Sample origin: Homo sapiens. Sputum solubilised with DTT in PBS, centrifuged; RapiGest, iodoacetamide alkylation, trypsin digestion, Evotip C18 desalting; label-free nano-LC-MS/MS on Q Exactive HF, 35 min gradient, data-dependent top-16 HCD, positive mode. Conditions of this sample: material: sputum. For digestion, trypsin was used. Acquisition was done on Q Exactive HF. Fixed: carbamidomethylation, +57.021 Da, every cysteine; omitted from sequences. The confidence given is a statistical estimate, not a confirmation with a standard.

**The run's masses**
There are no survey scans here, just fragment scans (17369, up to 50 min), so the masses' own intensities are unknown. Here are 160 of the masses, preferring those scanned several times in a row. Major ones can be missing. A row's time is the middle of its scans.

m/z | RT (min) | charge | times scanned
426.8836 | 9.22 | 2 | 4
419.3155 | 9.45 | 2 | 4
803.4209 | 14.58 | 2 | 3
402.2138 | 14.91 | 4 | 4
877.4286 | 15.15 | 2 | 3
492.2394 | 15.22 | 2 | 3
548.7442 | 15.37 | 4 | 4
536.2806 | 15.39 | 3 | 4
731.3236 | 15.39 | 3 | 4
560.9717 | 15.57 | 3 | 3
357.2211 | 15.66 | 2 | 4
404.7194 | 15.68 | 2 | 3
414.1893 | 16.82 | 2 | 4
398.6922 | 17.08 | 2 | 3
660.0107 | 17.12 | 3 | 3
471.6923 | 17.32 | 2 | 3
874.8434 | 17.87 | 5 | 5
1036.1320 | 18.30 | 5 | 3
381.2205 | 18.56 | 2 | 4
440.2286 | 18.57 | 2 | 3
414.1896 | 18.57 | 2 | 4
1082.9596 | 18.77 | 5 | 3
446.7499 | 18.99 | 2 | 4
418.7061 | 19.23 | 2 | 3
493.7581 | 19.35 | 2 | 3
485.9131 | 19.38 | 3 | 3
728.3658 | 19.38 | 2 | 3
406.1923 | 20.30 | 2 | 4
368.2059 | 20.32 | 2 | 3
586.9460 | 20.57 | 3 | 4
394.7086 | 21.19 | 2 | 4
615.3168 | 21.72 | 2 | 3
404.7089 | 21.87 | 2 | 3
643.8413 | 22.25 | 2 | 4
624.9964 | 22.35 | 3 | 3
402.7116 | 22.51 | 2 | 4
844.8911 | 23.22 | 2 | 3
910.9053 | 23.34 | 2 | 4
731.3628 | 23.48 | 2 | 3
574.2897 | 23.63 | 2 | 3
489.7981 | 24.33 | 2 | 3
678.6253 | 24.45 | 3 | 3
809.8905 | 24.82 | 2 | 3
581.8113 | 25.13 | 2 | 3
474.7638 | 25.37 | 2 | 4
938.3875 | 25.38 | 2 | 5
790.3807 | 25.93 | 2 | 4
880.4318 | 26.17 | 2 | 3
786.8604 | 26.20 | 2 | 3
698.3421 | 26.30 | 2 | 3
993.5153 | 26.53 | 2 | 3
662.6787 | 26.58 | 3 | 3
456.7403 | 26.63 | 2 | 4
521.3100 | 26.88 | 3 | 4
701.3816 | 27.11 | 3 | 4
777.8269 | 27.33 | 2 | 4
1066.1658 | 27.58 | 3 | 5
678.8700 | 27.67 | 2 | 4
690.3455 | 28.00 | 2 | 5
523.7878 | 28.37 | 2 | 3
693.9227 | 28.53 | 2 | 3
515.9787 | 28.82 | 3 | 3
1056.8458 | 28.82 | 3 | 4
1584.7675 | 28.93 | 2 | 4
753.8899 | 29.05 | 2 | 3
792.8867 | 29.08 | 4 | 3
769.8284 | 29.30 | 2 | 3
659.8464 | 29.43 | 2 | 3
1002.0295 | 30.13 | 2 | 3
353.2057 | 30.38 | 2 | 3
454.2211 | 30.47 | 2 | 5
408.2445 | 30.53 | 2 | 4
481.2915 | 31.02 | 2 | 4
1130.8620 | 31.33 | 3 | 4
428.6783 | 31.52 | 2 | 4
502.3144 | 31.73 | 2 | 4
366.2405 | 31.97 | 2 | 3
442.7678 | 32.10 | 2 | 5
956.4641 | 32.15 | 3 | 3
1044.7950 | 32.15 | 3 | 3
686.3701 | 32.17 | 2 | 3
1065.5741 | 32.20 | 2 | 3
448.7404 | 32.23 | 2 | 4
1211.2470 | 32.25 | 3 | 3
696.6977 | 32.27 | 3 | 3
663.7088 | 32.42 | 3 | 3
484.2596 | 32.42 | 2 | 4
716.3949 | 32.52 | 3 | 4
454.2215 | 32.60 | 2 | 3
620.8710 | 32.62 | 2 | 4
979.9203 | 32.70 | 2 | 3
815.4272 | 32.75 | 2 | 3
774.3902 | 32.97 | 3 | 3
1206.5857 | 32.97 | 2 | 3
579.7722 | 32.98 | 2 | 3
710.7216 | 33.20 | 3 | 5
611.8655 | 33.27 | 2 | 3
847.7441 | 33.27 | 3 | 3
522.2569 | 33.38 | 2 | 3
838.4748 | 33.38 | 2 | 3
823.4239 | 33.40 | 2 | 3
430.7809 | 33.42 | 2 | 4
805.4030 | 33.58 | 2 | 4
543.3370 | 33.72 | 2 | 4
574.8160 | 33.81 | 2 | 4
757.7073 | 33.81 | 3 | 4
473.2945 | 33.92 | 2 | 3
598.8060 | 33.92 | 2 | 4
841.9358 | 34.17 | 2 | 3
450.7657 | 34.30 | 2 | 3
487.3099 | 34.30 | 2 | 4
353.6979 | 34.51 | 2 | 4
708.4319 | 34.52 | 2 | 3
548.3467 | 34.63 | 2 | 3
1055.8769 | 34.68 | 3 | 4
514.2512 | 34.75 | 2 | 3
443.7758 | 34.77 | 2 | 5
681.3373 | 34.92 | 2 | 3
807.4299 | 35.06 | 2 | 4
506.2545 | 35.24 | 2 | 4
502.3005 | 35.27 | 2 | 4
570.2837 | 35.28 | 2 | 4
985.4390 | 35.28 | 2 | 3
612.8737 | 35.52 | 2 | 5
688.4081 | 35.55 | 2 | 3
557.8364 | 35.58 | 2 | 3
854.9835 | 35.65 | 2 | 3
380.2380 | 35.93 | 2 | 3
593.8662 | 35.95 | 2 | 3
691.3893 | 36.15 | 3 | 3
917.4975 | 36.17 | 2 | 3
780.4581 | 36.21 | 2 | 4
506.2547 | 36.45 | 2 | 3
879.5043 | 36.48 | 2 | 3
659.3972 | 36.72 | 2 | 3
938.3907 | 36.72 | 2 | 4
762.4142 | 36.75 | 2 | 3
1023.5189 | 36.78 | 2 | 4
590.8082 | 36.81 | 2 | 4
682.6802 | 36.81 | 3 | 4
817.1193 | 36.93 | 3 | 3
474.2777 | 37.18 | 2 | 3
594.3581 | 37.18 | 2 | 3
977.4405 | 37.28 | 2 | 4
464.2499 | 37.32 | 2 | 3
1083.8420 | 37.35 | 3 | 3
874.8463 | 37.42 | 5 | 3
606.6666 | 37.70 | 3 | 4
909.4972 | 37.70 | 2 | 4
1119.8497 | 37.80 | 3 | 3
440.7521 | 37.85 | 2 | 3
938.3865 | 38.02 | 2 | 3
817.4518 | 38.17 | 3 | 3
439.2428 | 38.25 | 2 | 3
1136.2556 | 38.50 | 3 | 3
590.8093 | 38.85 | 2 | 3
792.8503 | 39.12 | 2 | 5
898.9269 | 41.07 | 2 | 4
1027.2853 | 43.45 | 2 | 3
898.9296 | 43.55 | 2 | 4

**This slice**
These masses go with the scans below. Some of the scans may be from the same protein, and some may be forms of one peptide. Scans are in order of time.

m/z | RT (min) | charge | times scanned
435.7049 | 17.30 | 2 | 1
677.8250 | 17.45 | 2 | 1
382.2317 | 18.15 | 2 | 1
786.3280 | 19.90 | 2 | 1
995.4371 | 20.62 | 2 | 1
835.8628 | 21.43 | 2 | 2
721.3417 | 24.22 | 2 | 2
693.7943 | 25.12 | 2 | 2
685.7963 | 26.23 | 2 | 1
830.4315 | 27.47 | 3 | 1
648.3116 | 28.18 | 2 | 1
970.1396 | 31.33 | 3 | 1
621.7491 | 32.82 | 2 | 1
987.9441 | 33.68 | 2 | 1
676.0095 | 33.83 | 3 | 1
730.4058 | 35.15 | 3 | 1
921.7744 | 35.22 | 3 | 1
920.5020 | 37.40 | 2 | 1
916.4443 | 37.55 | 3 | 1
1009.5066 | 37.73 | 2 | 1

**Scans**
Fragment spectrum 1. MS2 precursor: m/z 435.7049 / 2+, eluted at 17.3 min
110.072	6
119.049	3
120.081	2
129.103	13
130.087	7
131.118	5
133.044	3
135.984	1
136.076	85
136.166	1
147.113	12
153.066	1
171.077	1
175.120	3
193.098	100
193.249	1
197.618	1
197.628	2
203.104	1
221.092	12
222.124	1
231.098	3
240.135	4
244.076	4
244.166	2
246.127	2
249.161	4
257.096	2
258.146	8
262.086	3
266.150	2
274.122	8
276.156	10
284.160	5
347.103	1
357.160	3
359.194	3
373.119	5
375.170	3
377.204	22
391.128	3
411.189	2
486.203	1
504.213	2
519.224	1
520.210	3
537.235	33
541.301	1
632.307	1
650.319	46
Top candidate: GYLCTEK
Chance of being right: 99%
Lower-ranked matches: none
Matched peaks: y1 = 147.11, y2 = 276.16, y3 = 377.20, y4 = 537.24, y5 = 650.32, b2 = 221.09, y1-H2O = 129.10, y1-NH3 = 130.09, y2-H2O = 258.15, y3-H2O = 359.19, y4-H2O = 519.22, y4-NH3 = 520.21, y5-H2O = 632.31, a2 = 193.10, internal TE-CO = 203.10, internal TE = 231.10, internal CT-H2O = 244.08, internal LC-CO = 246.13, internal CT = 262.09, internal LC = 274.12, internal LCT-H2O = 357.16, internal CTE-H2O = 373.12, internal LCT = 375.17, internal CTE = 391.13, internal LCTE = 504.21, imm(C(cam)) = 133.04, imm(Y) = 136.08

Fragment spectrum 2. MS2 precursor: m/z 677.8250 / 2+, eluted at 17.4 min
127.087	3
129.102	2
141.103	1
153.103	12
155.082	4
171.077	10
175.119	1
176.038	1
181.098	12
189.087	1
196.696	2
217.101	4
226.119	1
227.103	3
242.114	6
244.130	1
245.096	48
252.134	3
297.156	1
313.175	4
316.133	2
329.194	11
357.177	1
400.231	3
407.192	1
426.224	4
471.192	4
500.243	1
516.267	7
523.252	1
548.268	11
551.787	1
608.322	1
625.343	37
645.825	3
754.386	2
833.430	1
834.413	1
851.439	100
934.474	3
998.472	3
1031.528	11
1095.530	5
Top candidate: TSAPM[+15.9949]PEPQAPGR
Chance of being right: 99%
Lower-ranked matches: none
Matched peaks: y1 = 175.12, y3 = 329.19, y4 = 400.23, y6 = 625.34, y6++ = 313.18, y7 = 754.39, y8 = 851.44, y8++ = 426.22, y9 = 998.47, y10 = 1095.53, y10++ = 548.27, b2 = 189.09, b4 = 357.18, y6-NH3 = 608.32, y8-H2O = 833.43, y8-NH3 = 834.41, y9-CH4SO = 934.47, y10-CH4SO = 1031.53, y10-CH4SO++ = 516.27, b2-H2O = 171.08, b3-H2O = 242.11, parent-CH4SO++ = 645.83, internal PG-CO = 127.09, internal PG = 155.08, internal PM[+15.9949]-CO = 217.10, internal PQ = 226.12, internal PE = 227.10, internal PM[+15.9949] = 245.10, internal PQA = 297.16, internal APM[+15.9949] = 316.13, internal PM[+15.9949]PE = 471.19, internal PEPQA = 523.25

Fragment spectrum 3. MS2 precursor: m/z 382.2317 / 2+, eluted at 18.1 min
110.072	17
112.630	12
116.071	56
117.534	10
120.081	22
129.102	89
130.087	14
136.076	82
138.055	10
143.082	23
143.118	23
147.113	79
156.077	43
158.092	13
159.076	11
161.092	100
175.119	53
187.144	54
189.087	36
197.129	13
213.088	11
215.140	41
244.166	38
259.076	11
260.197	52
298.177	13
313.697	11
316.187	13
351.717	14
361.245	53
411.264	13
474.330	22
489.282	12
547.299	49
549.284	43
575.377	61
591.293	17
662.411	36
Top candidate: TSTLTIK
Chance of being right: 99%
Lower-ranked matches: none
Matched peaks: y1 = 147.11, y2 = 260.20, y3 = 361.25, y4 = 474.33, y5 = 575.38, y6 = 662.41, b2 = 189.09, y1-H2O = 129.10, y1-NH3 = 130.09, a2 = 161.09, internal TLT-H2O = 298.18, internal TLT = 316.19

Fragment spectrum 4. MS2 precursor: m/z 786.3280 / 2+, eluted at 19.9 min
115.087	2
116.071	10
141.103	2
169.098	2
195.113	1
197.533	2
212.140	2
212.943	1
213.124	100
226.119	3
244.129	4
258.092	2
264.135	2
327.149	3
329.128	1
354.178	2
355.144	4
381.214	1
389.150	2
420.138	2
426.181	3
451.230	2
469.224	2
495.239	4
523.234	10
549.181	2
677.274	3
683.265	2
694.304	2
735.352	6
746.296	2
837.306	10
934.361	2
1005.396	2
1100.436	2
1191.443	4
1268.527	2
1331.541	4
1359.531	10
Top candidate: KCCVECPPCPAPP
Chance of being right: 99%
Lower-ranked matches: none
Matched peaks: y1 = 116.07, y2 = 213.12, y4 = 381.21, y7 = 735.35, b5 = 677.27, b6 = 837.31, b7 = 934.36, b9 = 1191.44, b11 = 1359.53, y2-H2O = 195.11, a11 = 1331.54, internal PA-CO = 141.10, internal PA = 169.10, internal CP = 258.09, internal CPA = 329.13, internal CPP = 355.14, internal CVE = 389.15, internal CCV = 420.14, internal PCPA = 426.18, internal PPCPA = 523.23, internal CCVE = 549.18

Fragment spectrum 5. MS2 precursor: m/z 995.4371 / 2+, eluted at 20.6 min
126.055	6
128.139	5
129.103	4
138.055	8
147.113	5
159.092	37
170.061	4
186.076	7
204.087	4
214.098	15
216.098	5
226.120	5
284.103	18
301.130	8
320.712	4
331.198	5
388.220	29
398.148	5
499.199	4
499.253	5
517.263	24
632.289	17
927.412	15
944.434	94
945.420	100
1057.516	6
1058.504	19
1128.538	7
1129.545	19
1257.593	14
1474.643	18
Top candidate: WNNTGCQALPSQ[+0.9840]DEGPSK
Chance of being right: 90%
Lower-ranked matches: WNNTGCQ[+0.9840]ALPSQDEGPSK, 5%
Matched peaks, assuming the first: y1 = 147.11, y3 = 331.20, y4 = 388.22, y5 = 517.26, y6 = 632.29, y9 = 945.42, y10 = 1058.50, y11 = 1129.55, y12 = 1257.59, y14 = 1474.64, b2 = 301.13, y1-H2O = 129.10, y5-H2O = 499.25, y9-H2O = 927.41, b2-NH3 = 284.10, b3-NH3 = 398.15, b4-NH3 = 499.20, internal NT = 216.10, imm(W) = 159.09

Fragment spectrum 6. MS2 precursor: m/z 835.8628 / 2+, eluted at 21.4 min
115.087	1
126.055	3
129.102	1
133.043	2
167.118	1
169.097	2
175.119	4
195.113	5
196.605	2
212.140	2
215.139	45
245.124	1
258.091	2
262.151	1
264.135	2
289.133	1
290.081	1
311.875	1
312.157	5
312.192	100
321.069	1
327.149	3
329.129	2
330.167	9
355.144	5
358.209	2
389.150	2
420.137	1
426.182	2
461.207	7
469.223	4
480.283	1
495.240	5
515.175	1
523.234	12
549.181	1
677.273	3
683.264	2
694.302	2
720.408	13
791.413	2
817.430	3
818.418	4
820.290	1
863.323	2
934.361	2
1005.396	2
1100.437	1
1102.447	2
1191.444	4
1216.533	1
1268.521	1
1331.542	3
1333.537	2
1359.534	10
Compared with scan 4, the neutral mass is about 99.07 Da heavier. The peaks in common include scan 4's b5, b7, b9 and b11. Shifted by that mass: that scan's y1 to 215.14 (y2 here), y2 to 312.19 (y3 here), y4 to 480.28 (y5 here).
Top candidate: KCCVECPPCPAPPV
Chance of being right: 85%
Lower-ranked matches: none
Matched peaks: y2 = 215.14, y3 = 312.19, y5 = 480.28, b2 = 289.13, b5 = 677.27, b7 = 934.36, b9 = 1191.44, b11 = 1359.53, a11 = 1331.54, internal PP-CO = 167.12, internal PA = 169.10, internal PP = 195.11, internal CP = 258.09, internal EC = 290.08, internal CC = 321.07, internal CPA = 329.13, internal CPP = 355.14, internal CVE = 389.15, internal CCV = 420.14, internal PCPA = 426.18, internal CPPC = 515.18, internal PPCPA = 523.23, internal CCVE = 549.18, imm(C(cam)) = 133.04

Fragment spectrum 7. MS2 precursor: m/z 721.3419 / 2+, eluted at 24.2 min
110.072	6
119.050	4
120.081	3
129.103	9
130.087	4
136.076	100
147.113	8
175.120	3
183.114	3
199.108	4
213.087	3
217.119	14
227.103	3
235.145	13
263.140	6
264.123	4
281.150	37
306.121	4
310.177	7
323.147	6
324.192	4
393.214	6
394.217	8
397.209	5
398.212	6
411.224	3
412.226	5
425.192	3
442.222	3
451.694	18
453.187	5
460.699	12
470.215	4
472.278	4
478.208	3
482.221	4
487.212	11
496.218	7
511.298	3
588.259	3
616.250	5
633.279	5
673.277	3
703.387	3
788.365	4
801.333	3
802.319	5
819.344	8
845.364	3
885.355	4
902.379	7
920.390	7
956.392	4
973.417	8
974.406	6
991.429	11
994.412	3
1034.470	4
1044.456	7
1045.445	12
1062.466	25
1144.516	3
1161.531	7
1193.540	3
Top candidate: QGHFYGETAAVYV
Chance of being right: 99%
Lower-ranked matches: none
Matched peaks: y2 = 281.15, b3 = 323.15, b4 = 470.22, b5 = 633.28, b7 = 819.34, b8 = 920.39, b8++ = 460.70, b9 = 991.43, b9++ = 496.22, b10 = 1062.47, b11 = 1161.53, y2-H2O = 263.14, b3-NH3 = 306.12, b4-NH3 = 453.19, b5-NH3 = 616.25, b6-NH3 = 673.28, b7-H2O = 801.33, b7-NH3 = 802.32, b8-H2O = 902.38, b8-H2O++ = 451.69, b9-H2O = 973.42, b9-NH3 = 974.41, b9-H2O++ = 487.21, b10-H2O = 1044.46, b10-NH3 = 1045.45, b11-NH3 = 1144.52, a4 = 442.22, a10 = 1034.47, imm(H) = 110.07, imm(F) = 120.08, imm(Y) = 136.08

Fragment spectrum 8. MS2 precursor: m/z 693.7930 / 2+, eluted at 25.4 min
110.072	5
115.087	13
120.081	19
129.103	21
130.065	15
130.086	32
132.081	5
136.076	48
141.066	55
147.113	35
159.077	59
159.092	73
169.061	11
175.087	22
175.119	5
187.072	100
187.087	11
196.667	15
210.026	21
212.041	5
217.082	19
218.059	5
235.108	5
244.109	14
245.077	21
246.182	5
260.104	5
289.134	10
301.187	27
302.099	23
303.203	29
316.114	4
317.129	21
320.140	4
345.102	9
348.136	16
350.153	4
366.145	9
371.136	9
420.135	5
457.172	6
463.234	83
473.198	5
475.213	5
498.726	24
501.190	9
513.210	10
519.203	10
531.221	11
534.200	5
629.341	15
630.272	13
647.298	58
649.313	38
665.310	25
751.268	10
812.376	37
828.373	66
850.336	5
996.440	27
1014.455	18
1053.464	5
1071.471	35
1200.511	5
Top candidate: ADEGW[+15.9949]YWCGVK
Chance of being right: 50%
Lower-ranked matches: ADEGWYW[+15.9949]CGVK, 25%
Matched peaks, assuming the first: y1 = 147.11, y2 = 246.18, y3 = 303.20, y4 = 463.23, y5 = 649.31, y6 = 812.38, y7 = 1014.46, y8 = 1071.47, y9 = 1200.51, b2 = 187.07, b3 = 316.11, y1-H2O = 129.10, y1-NH3 = 130.09, b2-H2O = 169.06, a2 = 159.08, internal DE-CO = 217.08, internal CG = 218.06, internal DE = 245.08, internal GW[+15.9949] = 260.10, internal DEG = 302.10, internal CGV = 317.13, internal YW = 350.15, internal W[+15.9949]Y = 366.15, imm(Y) = 136.08, imm(W) = 159.09

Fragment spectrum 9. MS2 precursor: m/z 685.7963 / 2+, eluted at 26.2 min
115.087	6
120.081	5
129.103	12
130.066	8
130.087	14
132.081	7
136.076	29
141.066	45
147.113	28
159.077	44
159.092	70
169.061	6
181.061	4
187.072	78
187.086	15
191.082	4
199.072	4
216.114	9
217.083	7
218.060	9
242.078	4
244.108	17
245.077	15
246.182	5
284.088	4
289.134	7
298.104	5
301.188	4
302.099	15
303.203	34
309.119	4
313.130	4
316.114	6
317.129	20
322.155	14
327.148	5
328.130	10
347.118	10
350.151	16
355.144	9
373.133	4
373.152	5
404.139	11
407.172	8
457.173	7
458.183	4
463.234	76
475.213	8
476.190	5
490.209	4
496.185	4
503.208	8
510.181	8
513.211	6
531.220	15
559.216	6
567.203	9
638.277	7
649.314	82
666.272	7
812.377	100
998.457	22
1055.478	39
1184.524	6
Top candidate: ADEGWYWCGVK
Chance of being right: 99%
Lower-ranked matches: none
Matched peaks: y1 = 147.11, y2 = 246.18, y3 = 303.20, y4 = 463.23, y5 = 649.31, y6 = 812.38, y7 = 998.46, y8 = 1055.48, y9 = 1184.52, b2 = 187.07, b3 = 316.11, b4 = 373.13, b5 = 559.22, y1-H2O = 129.10, y1-NH3 = 130.09, b2-H2O = 169.06, b3-H2O = 298.10, a2 = 159.08, a5 = 531.22, internal GW-CO = 216.11, internal DE-CO = 217.08, internal CG = 218.06, internal GW = 244.11, internal DE = 245.08, internal DEG-H2O = 284.09, internal DEG = 302.10, internal CGV = 317.13, internal WY-CO = 322.16, internal WC = 347.12, internal WY = 350.15, internal EGW = 373.15, internal WCG = 404.14, internal GWY = 407.17, internal WCGV = 503.21, internal YWC = 510.18, internal YWCG = 567.20, imm(Y) = 136.08, imm(W) = 159.09

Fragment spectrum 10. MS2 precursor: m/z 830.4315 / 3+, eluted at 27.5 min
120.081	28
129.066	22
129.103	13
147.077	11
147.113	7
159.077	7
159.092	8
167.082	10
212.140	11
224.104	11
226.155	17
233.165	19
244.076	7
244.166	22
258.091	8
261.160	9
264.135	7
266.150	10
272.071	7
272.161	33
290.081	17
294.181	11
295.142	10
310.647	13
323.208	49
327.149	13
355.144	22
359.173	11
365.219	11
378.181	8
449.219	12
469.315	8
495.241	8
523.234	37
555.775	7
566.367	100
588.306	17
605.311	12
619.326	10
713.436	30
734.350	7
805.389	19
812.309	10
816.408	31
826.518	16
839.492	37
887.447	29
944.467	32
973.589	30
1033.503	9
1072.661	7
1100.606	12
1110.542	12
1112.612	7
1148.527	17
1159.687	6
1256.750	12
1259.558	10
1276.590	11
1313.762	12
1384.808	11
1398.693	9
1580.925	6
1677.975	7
Top candidate: ECPPCPAPPVAGPSVFLFPPKPK
Chance of being right: 99%
Lower-ranked matches: none
Matched peaks: y1 = 147.11, y2 = 244.17, y4 = 469.32, y5 = 566.37, y6 = 713.44, y7 = 826.52, y8 = 973.59, y9 = 1072.66, y10 = 1159.69, y11 = 1256.75, y12 = 1313.76, y13 = 1384.81, y15 = 1580.93, y16 = 1677.98, y16++ = 839.49, y21++ = 1100.61, b2 = 290.08, b7 = 812.31, y1-H2O = 129.10, y2-H2O = 226.16, b2-H2O = 272.07, internal PAP = 266.15, internal PPV = 294.18, internal PPK = 323.21, internal CPP = 355.14, internal APPV = 365.22, internal PPCPA = 523.23, imm(F) = 120.08

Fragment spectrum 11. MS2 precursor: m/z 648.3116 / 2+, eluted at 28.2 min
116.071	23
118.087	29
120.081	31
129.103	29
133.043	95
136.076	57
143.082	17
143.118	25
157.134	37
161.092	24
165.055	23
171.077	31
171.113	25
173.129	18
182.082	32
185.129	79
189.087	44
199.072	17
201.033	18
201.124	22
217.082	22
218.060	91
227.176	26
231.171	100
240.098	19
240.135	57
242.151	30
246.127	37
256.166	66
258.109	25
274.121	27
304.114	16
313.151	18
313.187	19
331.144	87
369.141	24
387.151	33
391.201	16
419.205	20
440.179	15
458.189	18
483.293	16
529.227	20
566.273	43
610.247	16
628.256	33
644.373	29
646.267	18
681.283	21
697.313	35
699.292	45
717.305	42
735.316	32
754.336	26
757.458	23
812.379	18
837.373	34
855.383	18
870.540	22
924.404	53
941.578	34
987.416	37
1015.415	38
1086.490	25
Top candidate: STSESTAALGCLV
Chance of being right: 90%
Lower-ranked matches: none
Matched peaks: y1 = 118.09, y2 = 231.17, y3 = 391.20, b2 = 189.09, b8 = 735.32, b2-H2O = 171.08, b3-H2O = 258.11, b4-H2O = 387.15, b7-H2O = 646.27, b8-H2O = 717.31, a2 = 161.09, imm(C(cam)) = 133.04

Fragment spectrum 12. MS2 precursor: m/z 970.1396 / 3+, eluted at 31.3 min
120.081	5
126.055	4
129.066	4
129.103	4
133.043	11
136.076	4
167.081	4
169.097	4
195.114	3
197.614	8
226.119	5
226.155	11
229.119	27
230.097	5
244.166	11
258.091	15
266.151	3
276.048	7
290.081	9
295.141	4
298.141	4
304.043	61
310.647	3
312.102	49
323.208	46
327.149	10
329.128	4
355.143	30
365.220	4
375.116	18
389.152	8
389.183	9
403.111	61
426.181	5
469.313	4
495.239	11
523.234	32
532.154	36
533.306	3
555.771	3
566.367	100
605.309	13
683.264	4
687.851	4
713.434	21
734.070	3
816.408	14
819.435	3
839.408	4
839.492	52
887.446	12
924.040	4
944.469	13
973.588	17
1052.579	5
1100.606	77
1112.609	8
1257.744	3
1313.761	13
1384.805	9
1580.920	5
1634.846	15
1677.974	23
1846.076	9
Compared with scan 10, the neutral mass is about 419.12 Da heavier. The peaks in common include scan 10's y6, y8, y12, y13, y15, y16, y16++ and y21++.
Top candidate: CCVECPPCPAPPVAGPSVFLFPPKPK
Chance of being right: 90%
Lower-ranked matches: none
Matched peaks: y2 = 244.17, y4 = 469.31, y5 = 566.37, y6 = 713.43, y8 = 973.59, y12 = 1313.76, y13 = 1384.81, y15 = 1580.92, y16 = 1677.97, y16++ = 839.49, y18 = 1846.08, y21++ = 1100.61, y1-H2O = 129.10, y2-H2O = 226.16, a1 = 133.04, internal AGP = 226.12, internal PAP = 266.15, internal PPK = 323.21, internal CPA = 329.13, internal CPP = 355.14, internal APPV = 365.22, internal CVE = 389.15, internal PCPA = 426.18, internal PPCPA = 523.23, internal PAPPVA = 533.31, imm(F) = 120.08

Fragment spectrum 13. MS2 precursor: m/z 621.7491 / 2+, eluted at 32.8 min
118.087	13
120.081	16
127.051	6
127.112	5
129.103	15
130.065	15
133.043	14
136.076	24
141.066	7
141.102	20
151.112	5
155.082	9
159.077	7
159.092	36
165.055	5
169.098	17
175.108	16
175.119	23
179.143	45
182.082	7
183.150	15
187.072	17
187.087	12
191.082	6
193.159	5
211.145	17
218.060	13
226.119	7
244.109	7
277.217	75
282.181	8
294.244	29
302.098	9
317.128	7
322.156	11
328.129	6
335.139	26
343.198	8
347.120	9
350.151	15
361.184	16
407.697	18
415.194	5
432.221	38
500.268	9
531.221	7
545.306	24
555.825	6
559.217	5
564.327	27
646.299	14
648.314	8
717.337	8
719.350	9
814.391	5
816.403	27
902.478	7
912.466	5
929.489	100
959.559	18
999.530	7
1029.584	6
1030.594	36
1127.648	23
Compared with scan 9, the neutral mass is about 128.09 Da lighter. The peaks in common include scan 9's b2 and b5. Moved by the same mass: that scan's y2 to 118.09 (y1 here), y3 to 175.11 (y2 here), y4 to 335.14 (y3 here).
Top candidate: ADEGWYWCGV
Chance of being right: 80%
Lower-ranked matches: none
Matched peaks: y1 = 118.09, y2 = 175.11, y3 = 335.14, b2 = 187.07, b5 = 559.22, y3-H2O = 317.13, a2 = 159.08, a5 = 531.22, imm(C(cam)) = 133.04, imm(Y) = 136.08, imm(W) = 159.09

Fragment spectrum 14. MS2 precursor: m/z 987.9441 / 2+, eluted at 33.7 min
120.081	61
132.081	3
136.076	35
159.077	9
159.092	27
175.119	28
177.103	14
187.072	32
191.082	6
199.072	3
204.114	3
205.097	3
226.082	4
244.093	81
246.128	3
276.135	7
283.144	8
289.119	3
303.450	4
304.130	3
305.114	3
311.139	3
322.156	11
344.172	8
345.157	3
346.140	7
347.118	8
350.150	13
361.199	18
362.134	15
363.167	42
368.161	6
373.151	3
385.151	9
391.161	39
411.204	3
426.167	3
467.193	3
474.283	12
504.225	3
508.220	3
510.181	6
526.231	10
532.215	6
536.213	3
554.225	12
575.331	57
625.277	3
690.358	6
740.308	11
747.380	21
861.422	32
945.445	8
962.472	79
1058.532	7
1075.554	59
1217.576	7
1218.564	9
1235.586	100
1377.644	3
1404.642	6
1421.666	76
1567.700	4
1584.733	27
Top candidate: DAGFYWCLTNGDTLWR
Chance of being right: 99%
Lower-ranked matches: none
Matched peaks: y1 = 175.12, y2 = 361.20, y3 = 474.28, y4 = 575.33, y5 = 690.36, y6 = 747.38, y7 = 861.42, y8 = 962.47, y9 = 1075.55, y10 = 1235.59, y11 = 1421.67, y12 = 1584.73, b2 = 187.07, b3 = 244.09, b4 = 391.16, b5 = 554.23, b6 = 740.31, y2-NH3 = 344.17, y8-NH3 = 945.45, y9-NH3 = 1058.53, y10-H2O = 1217.58, y10-NH3 = 1218.56, y11-NH3 = 1404.64, y12-NH3 = 1567.70, b3-H2O = 226.08, b4-H2O = 373.15, b5-H2O = 536.21, a2 = 159.08, a4 = 363.17, a5 = 526.23, internal GF-CO = 177.10, internal GF = 205.10, internal AGF = 276.14, internal FY-CO = 283.14, internal FY = 311.14, internal YW-CO = 322.16, internal WC = 347.12, internal YW = 350.15, internal GFY = 368.16, internal YWC = 510.18, imm(F) = 120.08, imm(Y) = 136.08, imm(W) = 159.09

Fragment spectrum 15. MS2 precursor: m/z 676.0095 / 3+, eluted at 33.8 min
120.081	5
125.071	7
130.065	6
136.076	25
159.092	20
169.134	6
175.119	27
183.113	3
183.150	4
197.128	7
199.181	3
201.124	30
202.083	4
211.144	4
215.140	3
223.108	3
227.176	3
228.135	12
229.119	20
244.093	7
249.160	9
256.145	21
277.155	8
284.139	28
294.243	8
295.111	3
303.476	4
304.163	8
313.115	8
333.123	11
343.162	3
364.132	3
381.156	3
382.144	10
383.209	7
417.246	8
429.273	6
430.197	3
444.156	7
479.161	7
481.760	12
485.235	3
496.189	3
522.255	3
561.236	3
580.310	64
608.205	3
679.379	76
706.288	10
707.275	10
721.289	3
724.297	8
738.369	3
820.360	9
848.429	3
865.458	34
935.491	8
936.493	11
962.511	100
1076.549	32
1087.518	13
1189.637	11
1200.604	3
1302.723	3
Top candidate: VENSMYIINPWVYLER
Chance of being right: 99%
Lower-ranked matches: none
Matched peaks: y1 = 175.12, y2 = 304.16, y3 = 417.25, y4 = 580.31, y5 = 679.38, y6 = 865.46, y7 = 962.51, y7++ = 481.76, y8 = 1076.55, y9 = 1189.64, y10 = 1302.72, b2 = 229.12, b3 = 343.16, b4 = 430.20, b5 = 561.24, b6 = 724.30, y6-NH3 = 848.43, b6-H2O = 706.29, b6-NH3 = 707.28, b7-NH3 = 820.36, a2 = 201.12, internal II-CO = 199.18, internal NS = 202.08, internal II = 227.18, internal IN = 228.14, internal EN = 244.09, internal YI-CO = 249.16, internal PW-CO = 256.15, internal YI = 277.16, internal PW = 284.14, internal MY = 295.11, internal NSM = 333.12, internal SMY-H2O = 364.13, internal SMY = 382.14, internal PWV = 383.21, internal NSMY = 496.19, imm(Y) = 136.08, imm(W) = 159.09

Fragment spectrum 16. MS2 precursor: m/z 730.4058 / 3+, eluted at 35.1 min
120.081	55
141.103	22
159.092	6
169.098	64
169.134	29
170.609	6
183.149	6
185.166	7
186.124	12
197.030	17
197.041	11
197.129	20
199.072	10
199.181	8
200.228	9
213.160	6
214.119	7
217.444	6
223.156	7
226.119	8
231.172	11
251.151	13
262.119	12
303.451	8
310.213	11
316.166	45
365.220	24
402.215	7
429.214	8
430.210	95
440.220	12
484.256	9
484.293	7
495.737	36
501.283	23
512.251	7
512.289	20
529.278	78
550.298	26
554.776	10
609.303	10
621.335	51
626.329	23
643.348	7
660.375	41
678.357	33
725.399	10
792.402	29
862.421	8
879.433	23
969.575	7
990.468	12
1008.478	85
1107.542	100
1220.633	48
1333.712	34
Top candidate: HIADLAGNSEVILPVPAFNVI
Chance of being right: 99%
Lower-ranked matches: none
Matched peaks: y2 = 231.17, y6 = 660.38, y9 = 969.58, b2 = 251.15, b5 = 550.30, b6 = 621.34, b7 = 678.36, b8 = 792.40, b9 = 879.43, b9++ = 440.22, b10 = 1008.48, b11 = 1107.54, b12 = 1220.63, b13 = 1333.71, y2-H2O = 213.16, y6-NH3 = 643.35, b10-H2O = 990.47, b10-H2O++ = 495.74, a2 = 223.16, internal PA-CO = 141.10, internal PA = 169.10, internal PV-CO = 169.13, internal NV-CO = 186.12, internal PV = 197.13, internal NV = 214.12, internal FN = 262.12, internal LPV = 310.21, internal PAF = 316.17, internal PVPA = 365.22, internal PAFN = 430.21, internal PVPAF = 512.29, internal PAFNV = 529.28, internal PVPAFN = 626.33, imm(F) = 120.08

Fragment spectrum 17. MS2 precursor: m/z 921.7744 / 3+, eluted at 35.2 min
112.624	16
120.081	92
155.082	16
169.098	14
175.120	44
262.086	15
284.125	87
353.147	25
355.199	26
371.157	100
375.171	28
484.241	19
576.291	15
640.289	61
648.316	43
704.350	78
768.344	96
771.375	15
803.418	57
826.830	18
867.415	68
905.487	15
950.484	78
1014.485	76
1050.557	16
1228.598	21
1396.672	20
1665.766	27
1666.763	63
Top candidate: ESATITCLVTGFSPADVFVQW[+3.9949]M[+15.9949]QR
Chance of being right: 40%
Lower-ranked matches: none
Matched peaks: y1 = 175.12, y4 = 640.29, y5 = 768.34, y6 = 867.42, y7 = 1014.49, y11 = 1396.67, y4-CH4SO = 576.29, y5-CH4SO = 704.35, y6-CH4SO = 803.42, y7-CH4SO = 950.48, b4-H2O = 371.16, b5-H2O = 484.24, internal PA = 169.10, internal TC = 262.09, internal PAD = 284.13, internal ITC = 375.17, imm(F) = 120.08

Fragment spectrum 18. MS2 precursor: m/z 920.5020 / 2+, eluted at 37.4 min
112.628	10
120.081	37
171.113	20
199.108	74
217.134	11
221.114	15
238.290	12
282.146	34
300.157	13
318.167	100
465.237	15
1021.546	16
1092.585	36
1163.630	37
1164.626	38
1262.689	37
Top candidate: SWVLAVDHLAAVLFPTT
Chance of being right: 90%
Lower-ranked matches: none
Matched peaks: y2 = 221.11, y3 = 318.17, y4 = 465.24, b9 = 1021.55, b10 = 1092.59, b11 = 1163.63, b12 = 1262.69, y3-H2O = 300.16, internal AV = 171.11, internal PT = 199.11, imm(F) = 120.08, b11 iso1 = 1164.63

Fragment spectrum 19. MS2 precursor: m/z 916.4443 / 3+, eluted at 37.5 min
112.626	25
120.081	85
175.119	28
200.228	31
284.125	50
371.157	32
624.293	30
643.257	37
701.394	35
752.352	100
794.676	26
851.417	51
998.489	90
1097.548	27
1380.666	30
Top candidate: ESATITCLVTGFSPADVFVQW[+3.9949]MQR
Chance of being right: 40%
Lower-ranked matches: none
Matched peaks: y1 = 175.12, y4 = 624.29, y5 = 752.35, y6 = 851.42, y7 = 998.49, y8 = 1097.55, y11 = 1380.67, b4-H2O = 371.16, internal PAD = 284.13, imm(F) = 120.08

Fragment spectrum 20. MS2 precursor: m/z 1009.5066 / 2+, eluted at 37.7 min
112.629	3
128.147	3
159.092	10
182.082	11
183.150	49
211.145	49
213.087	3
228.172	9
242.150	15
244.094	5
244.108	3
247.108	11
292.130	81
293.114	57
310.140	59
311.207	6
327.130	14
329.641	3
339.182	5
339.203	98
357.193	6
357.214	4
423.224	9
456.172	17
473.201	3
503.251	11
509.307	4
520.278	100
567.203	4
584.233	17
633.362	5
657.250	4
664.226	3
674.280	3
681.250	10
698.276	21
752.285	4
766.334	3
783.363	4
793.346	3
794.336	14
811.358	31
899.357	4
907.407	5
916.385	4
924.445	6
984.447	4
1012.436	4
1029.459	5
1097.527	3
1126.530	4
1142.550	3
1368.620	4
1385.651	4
Top candidate: FAPDNEQNILWGLPLQY
Chance of being right: 99%
Lower-ranked matches: none
Matched peaks: y1 = 182.08, y2 = 310.14, y3 = 423.22, y4 = 520.28, y5 = 633.36, b6 = 674.28, b8 = 916.39, b9 = 1029.46, b10 = 1142.55, b12 = 1385.65, y2-H2O = 292.13, y2-NH3 = 293.11, y4-NH3 = 503.25, b6-NH3 = 657.25, b8-NH3 = 899.36, b9-NH3 = 1012.44, b12-NH3 = 1368.62, internal PDN = 327.13, internal PLQ = 339.20, internal LWG = 357.19, internal PDNE = 456.17, internal PDNEQ = 584.23, internal PDNEQN = 698.28, imm(W) = 159.09

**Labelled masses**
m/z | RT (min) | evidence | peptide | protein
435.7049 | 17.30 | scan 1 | GYLCTEK | LEG1
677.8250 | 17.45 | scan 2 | TSAPM[+15.9949]PEPQAPGR | IGHM (or a close relative)
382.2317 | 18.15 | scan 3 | TSTLTIK | IGHM (or a close relative)
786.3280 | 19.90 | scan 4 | KCCVECPPCPAPP | IGHG2
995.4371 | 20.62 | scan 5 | WNNTGCQALPSQ[+0.9840]DEGPSK (site uncertain) | PIGR
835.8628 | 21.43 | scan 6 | KCCVECPPCPAPPV | IGHG2
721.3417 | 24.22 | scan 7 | QGHFYGETAAVYV | PIGR
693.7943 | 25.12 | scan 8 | ADEGW[+15.9949]YWCGVK (only a guess) | PIGR, if the peptide is right
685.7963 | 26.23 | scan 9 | ADEGWYWCGVK | PIGR
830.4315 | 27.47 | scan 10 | ECPPCPAPPVAGPSVFLFPPKPK | IGHG2
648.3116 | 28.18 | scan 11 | STSESTAALGCLV | IGHG2 (or a close relative)
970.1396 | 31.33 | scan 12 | CCVECPPCPAPPVAGPSVFLFPPKPK | IGHG2
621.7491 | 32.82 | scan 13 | ADEGWYWCGV (uncertain) | PIGR, if the peptide is right
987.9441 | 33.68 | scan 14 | DAGFYWCLTNGDTLWR | PIGR
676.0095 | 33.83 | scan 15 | VENSMYIINPWVYLER | LEG1
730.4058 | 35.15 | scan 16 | HIADLAGNSEVILPVPAFNVI | ENO1
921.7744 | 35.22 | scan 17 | ESATITCLVTGFSPADVFVQW[+3.9949]M[+15.9949]QR (only a guess) | IGHM (or a close relative), if the peptide is right
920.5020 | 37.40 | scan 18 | SWVLAVDHLAAVLFPTT | LEG1
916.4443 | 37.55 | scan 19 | ESATITCLVTGFSPADVFVQW[+3.9949]MQR (only a guess) | IGHM (or a close relative), if the peptide is right
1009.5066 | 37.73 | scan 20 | FAPDNEQNILWGLPLQY | LEG1

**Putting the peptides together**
- Scans 1, 15, 18 and 20: 4 peptides of Protein LEG1 homolog (LEG1, Q6P5S2). These scans cover residues 45-60, 78-94, 239-255 and 305-311 of its 330 residues.
- Scans 2 and 3: 2 peptides of Immunoglobulin heavy constant mu (IGHM, P01871). These scans cover residues 179-185 and 379-391 of its 474 residues. Each could also come from a close relative. Scans 17 and 19 may belong here too.
- Scans 4, 6, 10, 11 and 12: 5 peptides of Immunoglobulin heavy constant gamma 2 (IGHG2, P01859). These scans cover residues 17-29 and 101-127 of its 395 residues. 1 of the peptides could also come from a close relative.
- Scans 5, 7, 9 and 14: 4 peptides of Polymeric immunoglobulin receptor (PIGR, P01833). These scans cover residues 435-450, 498-515 and 537-560 of its 764 residues. Scans 8 and 13 may belong here too.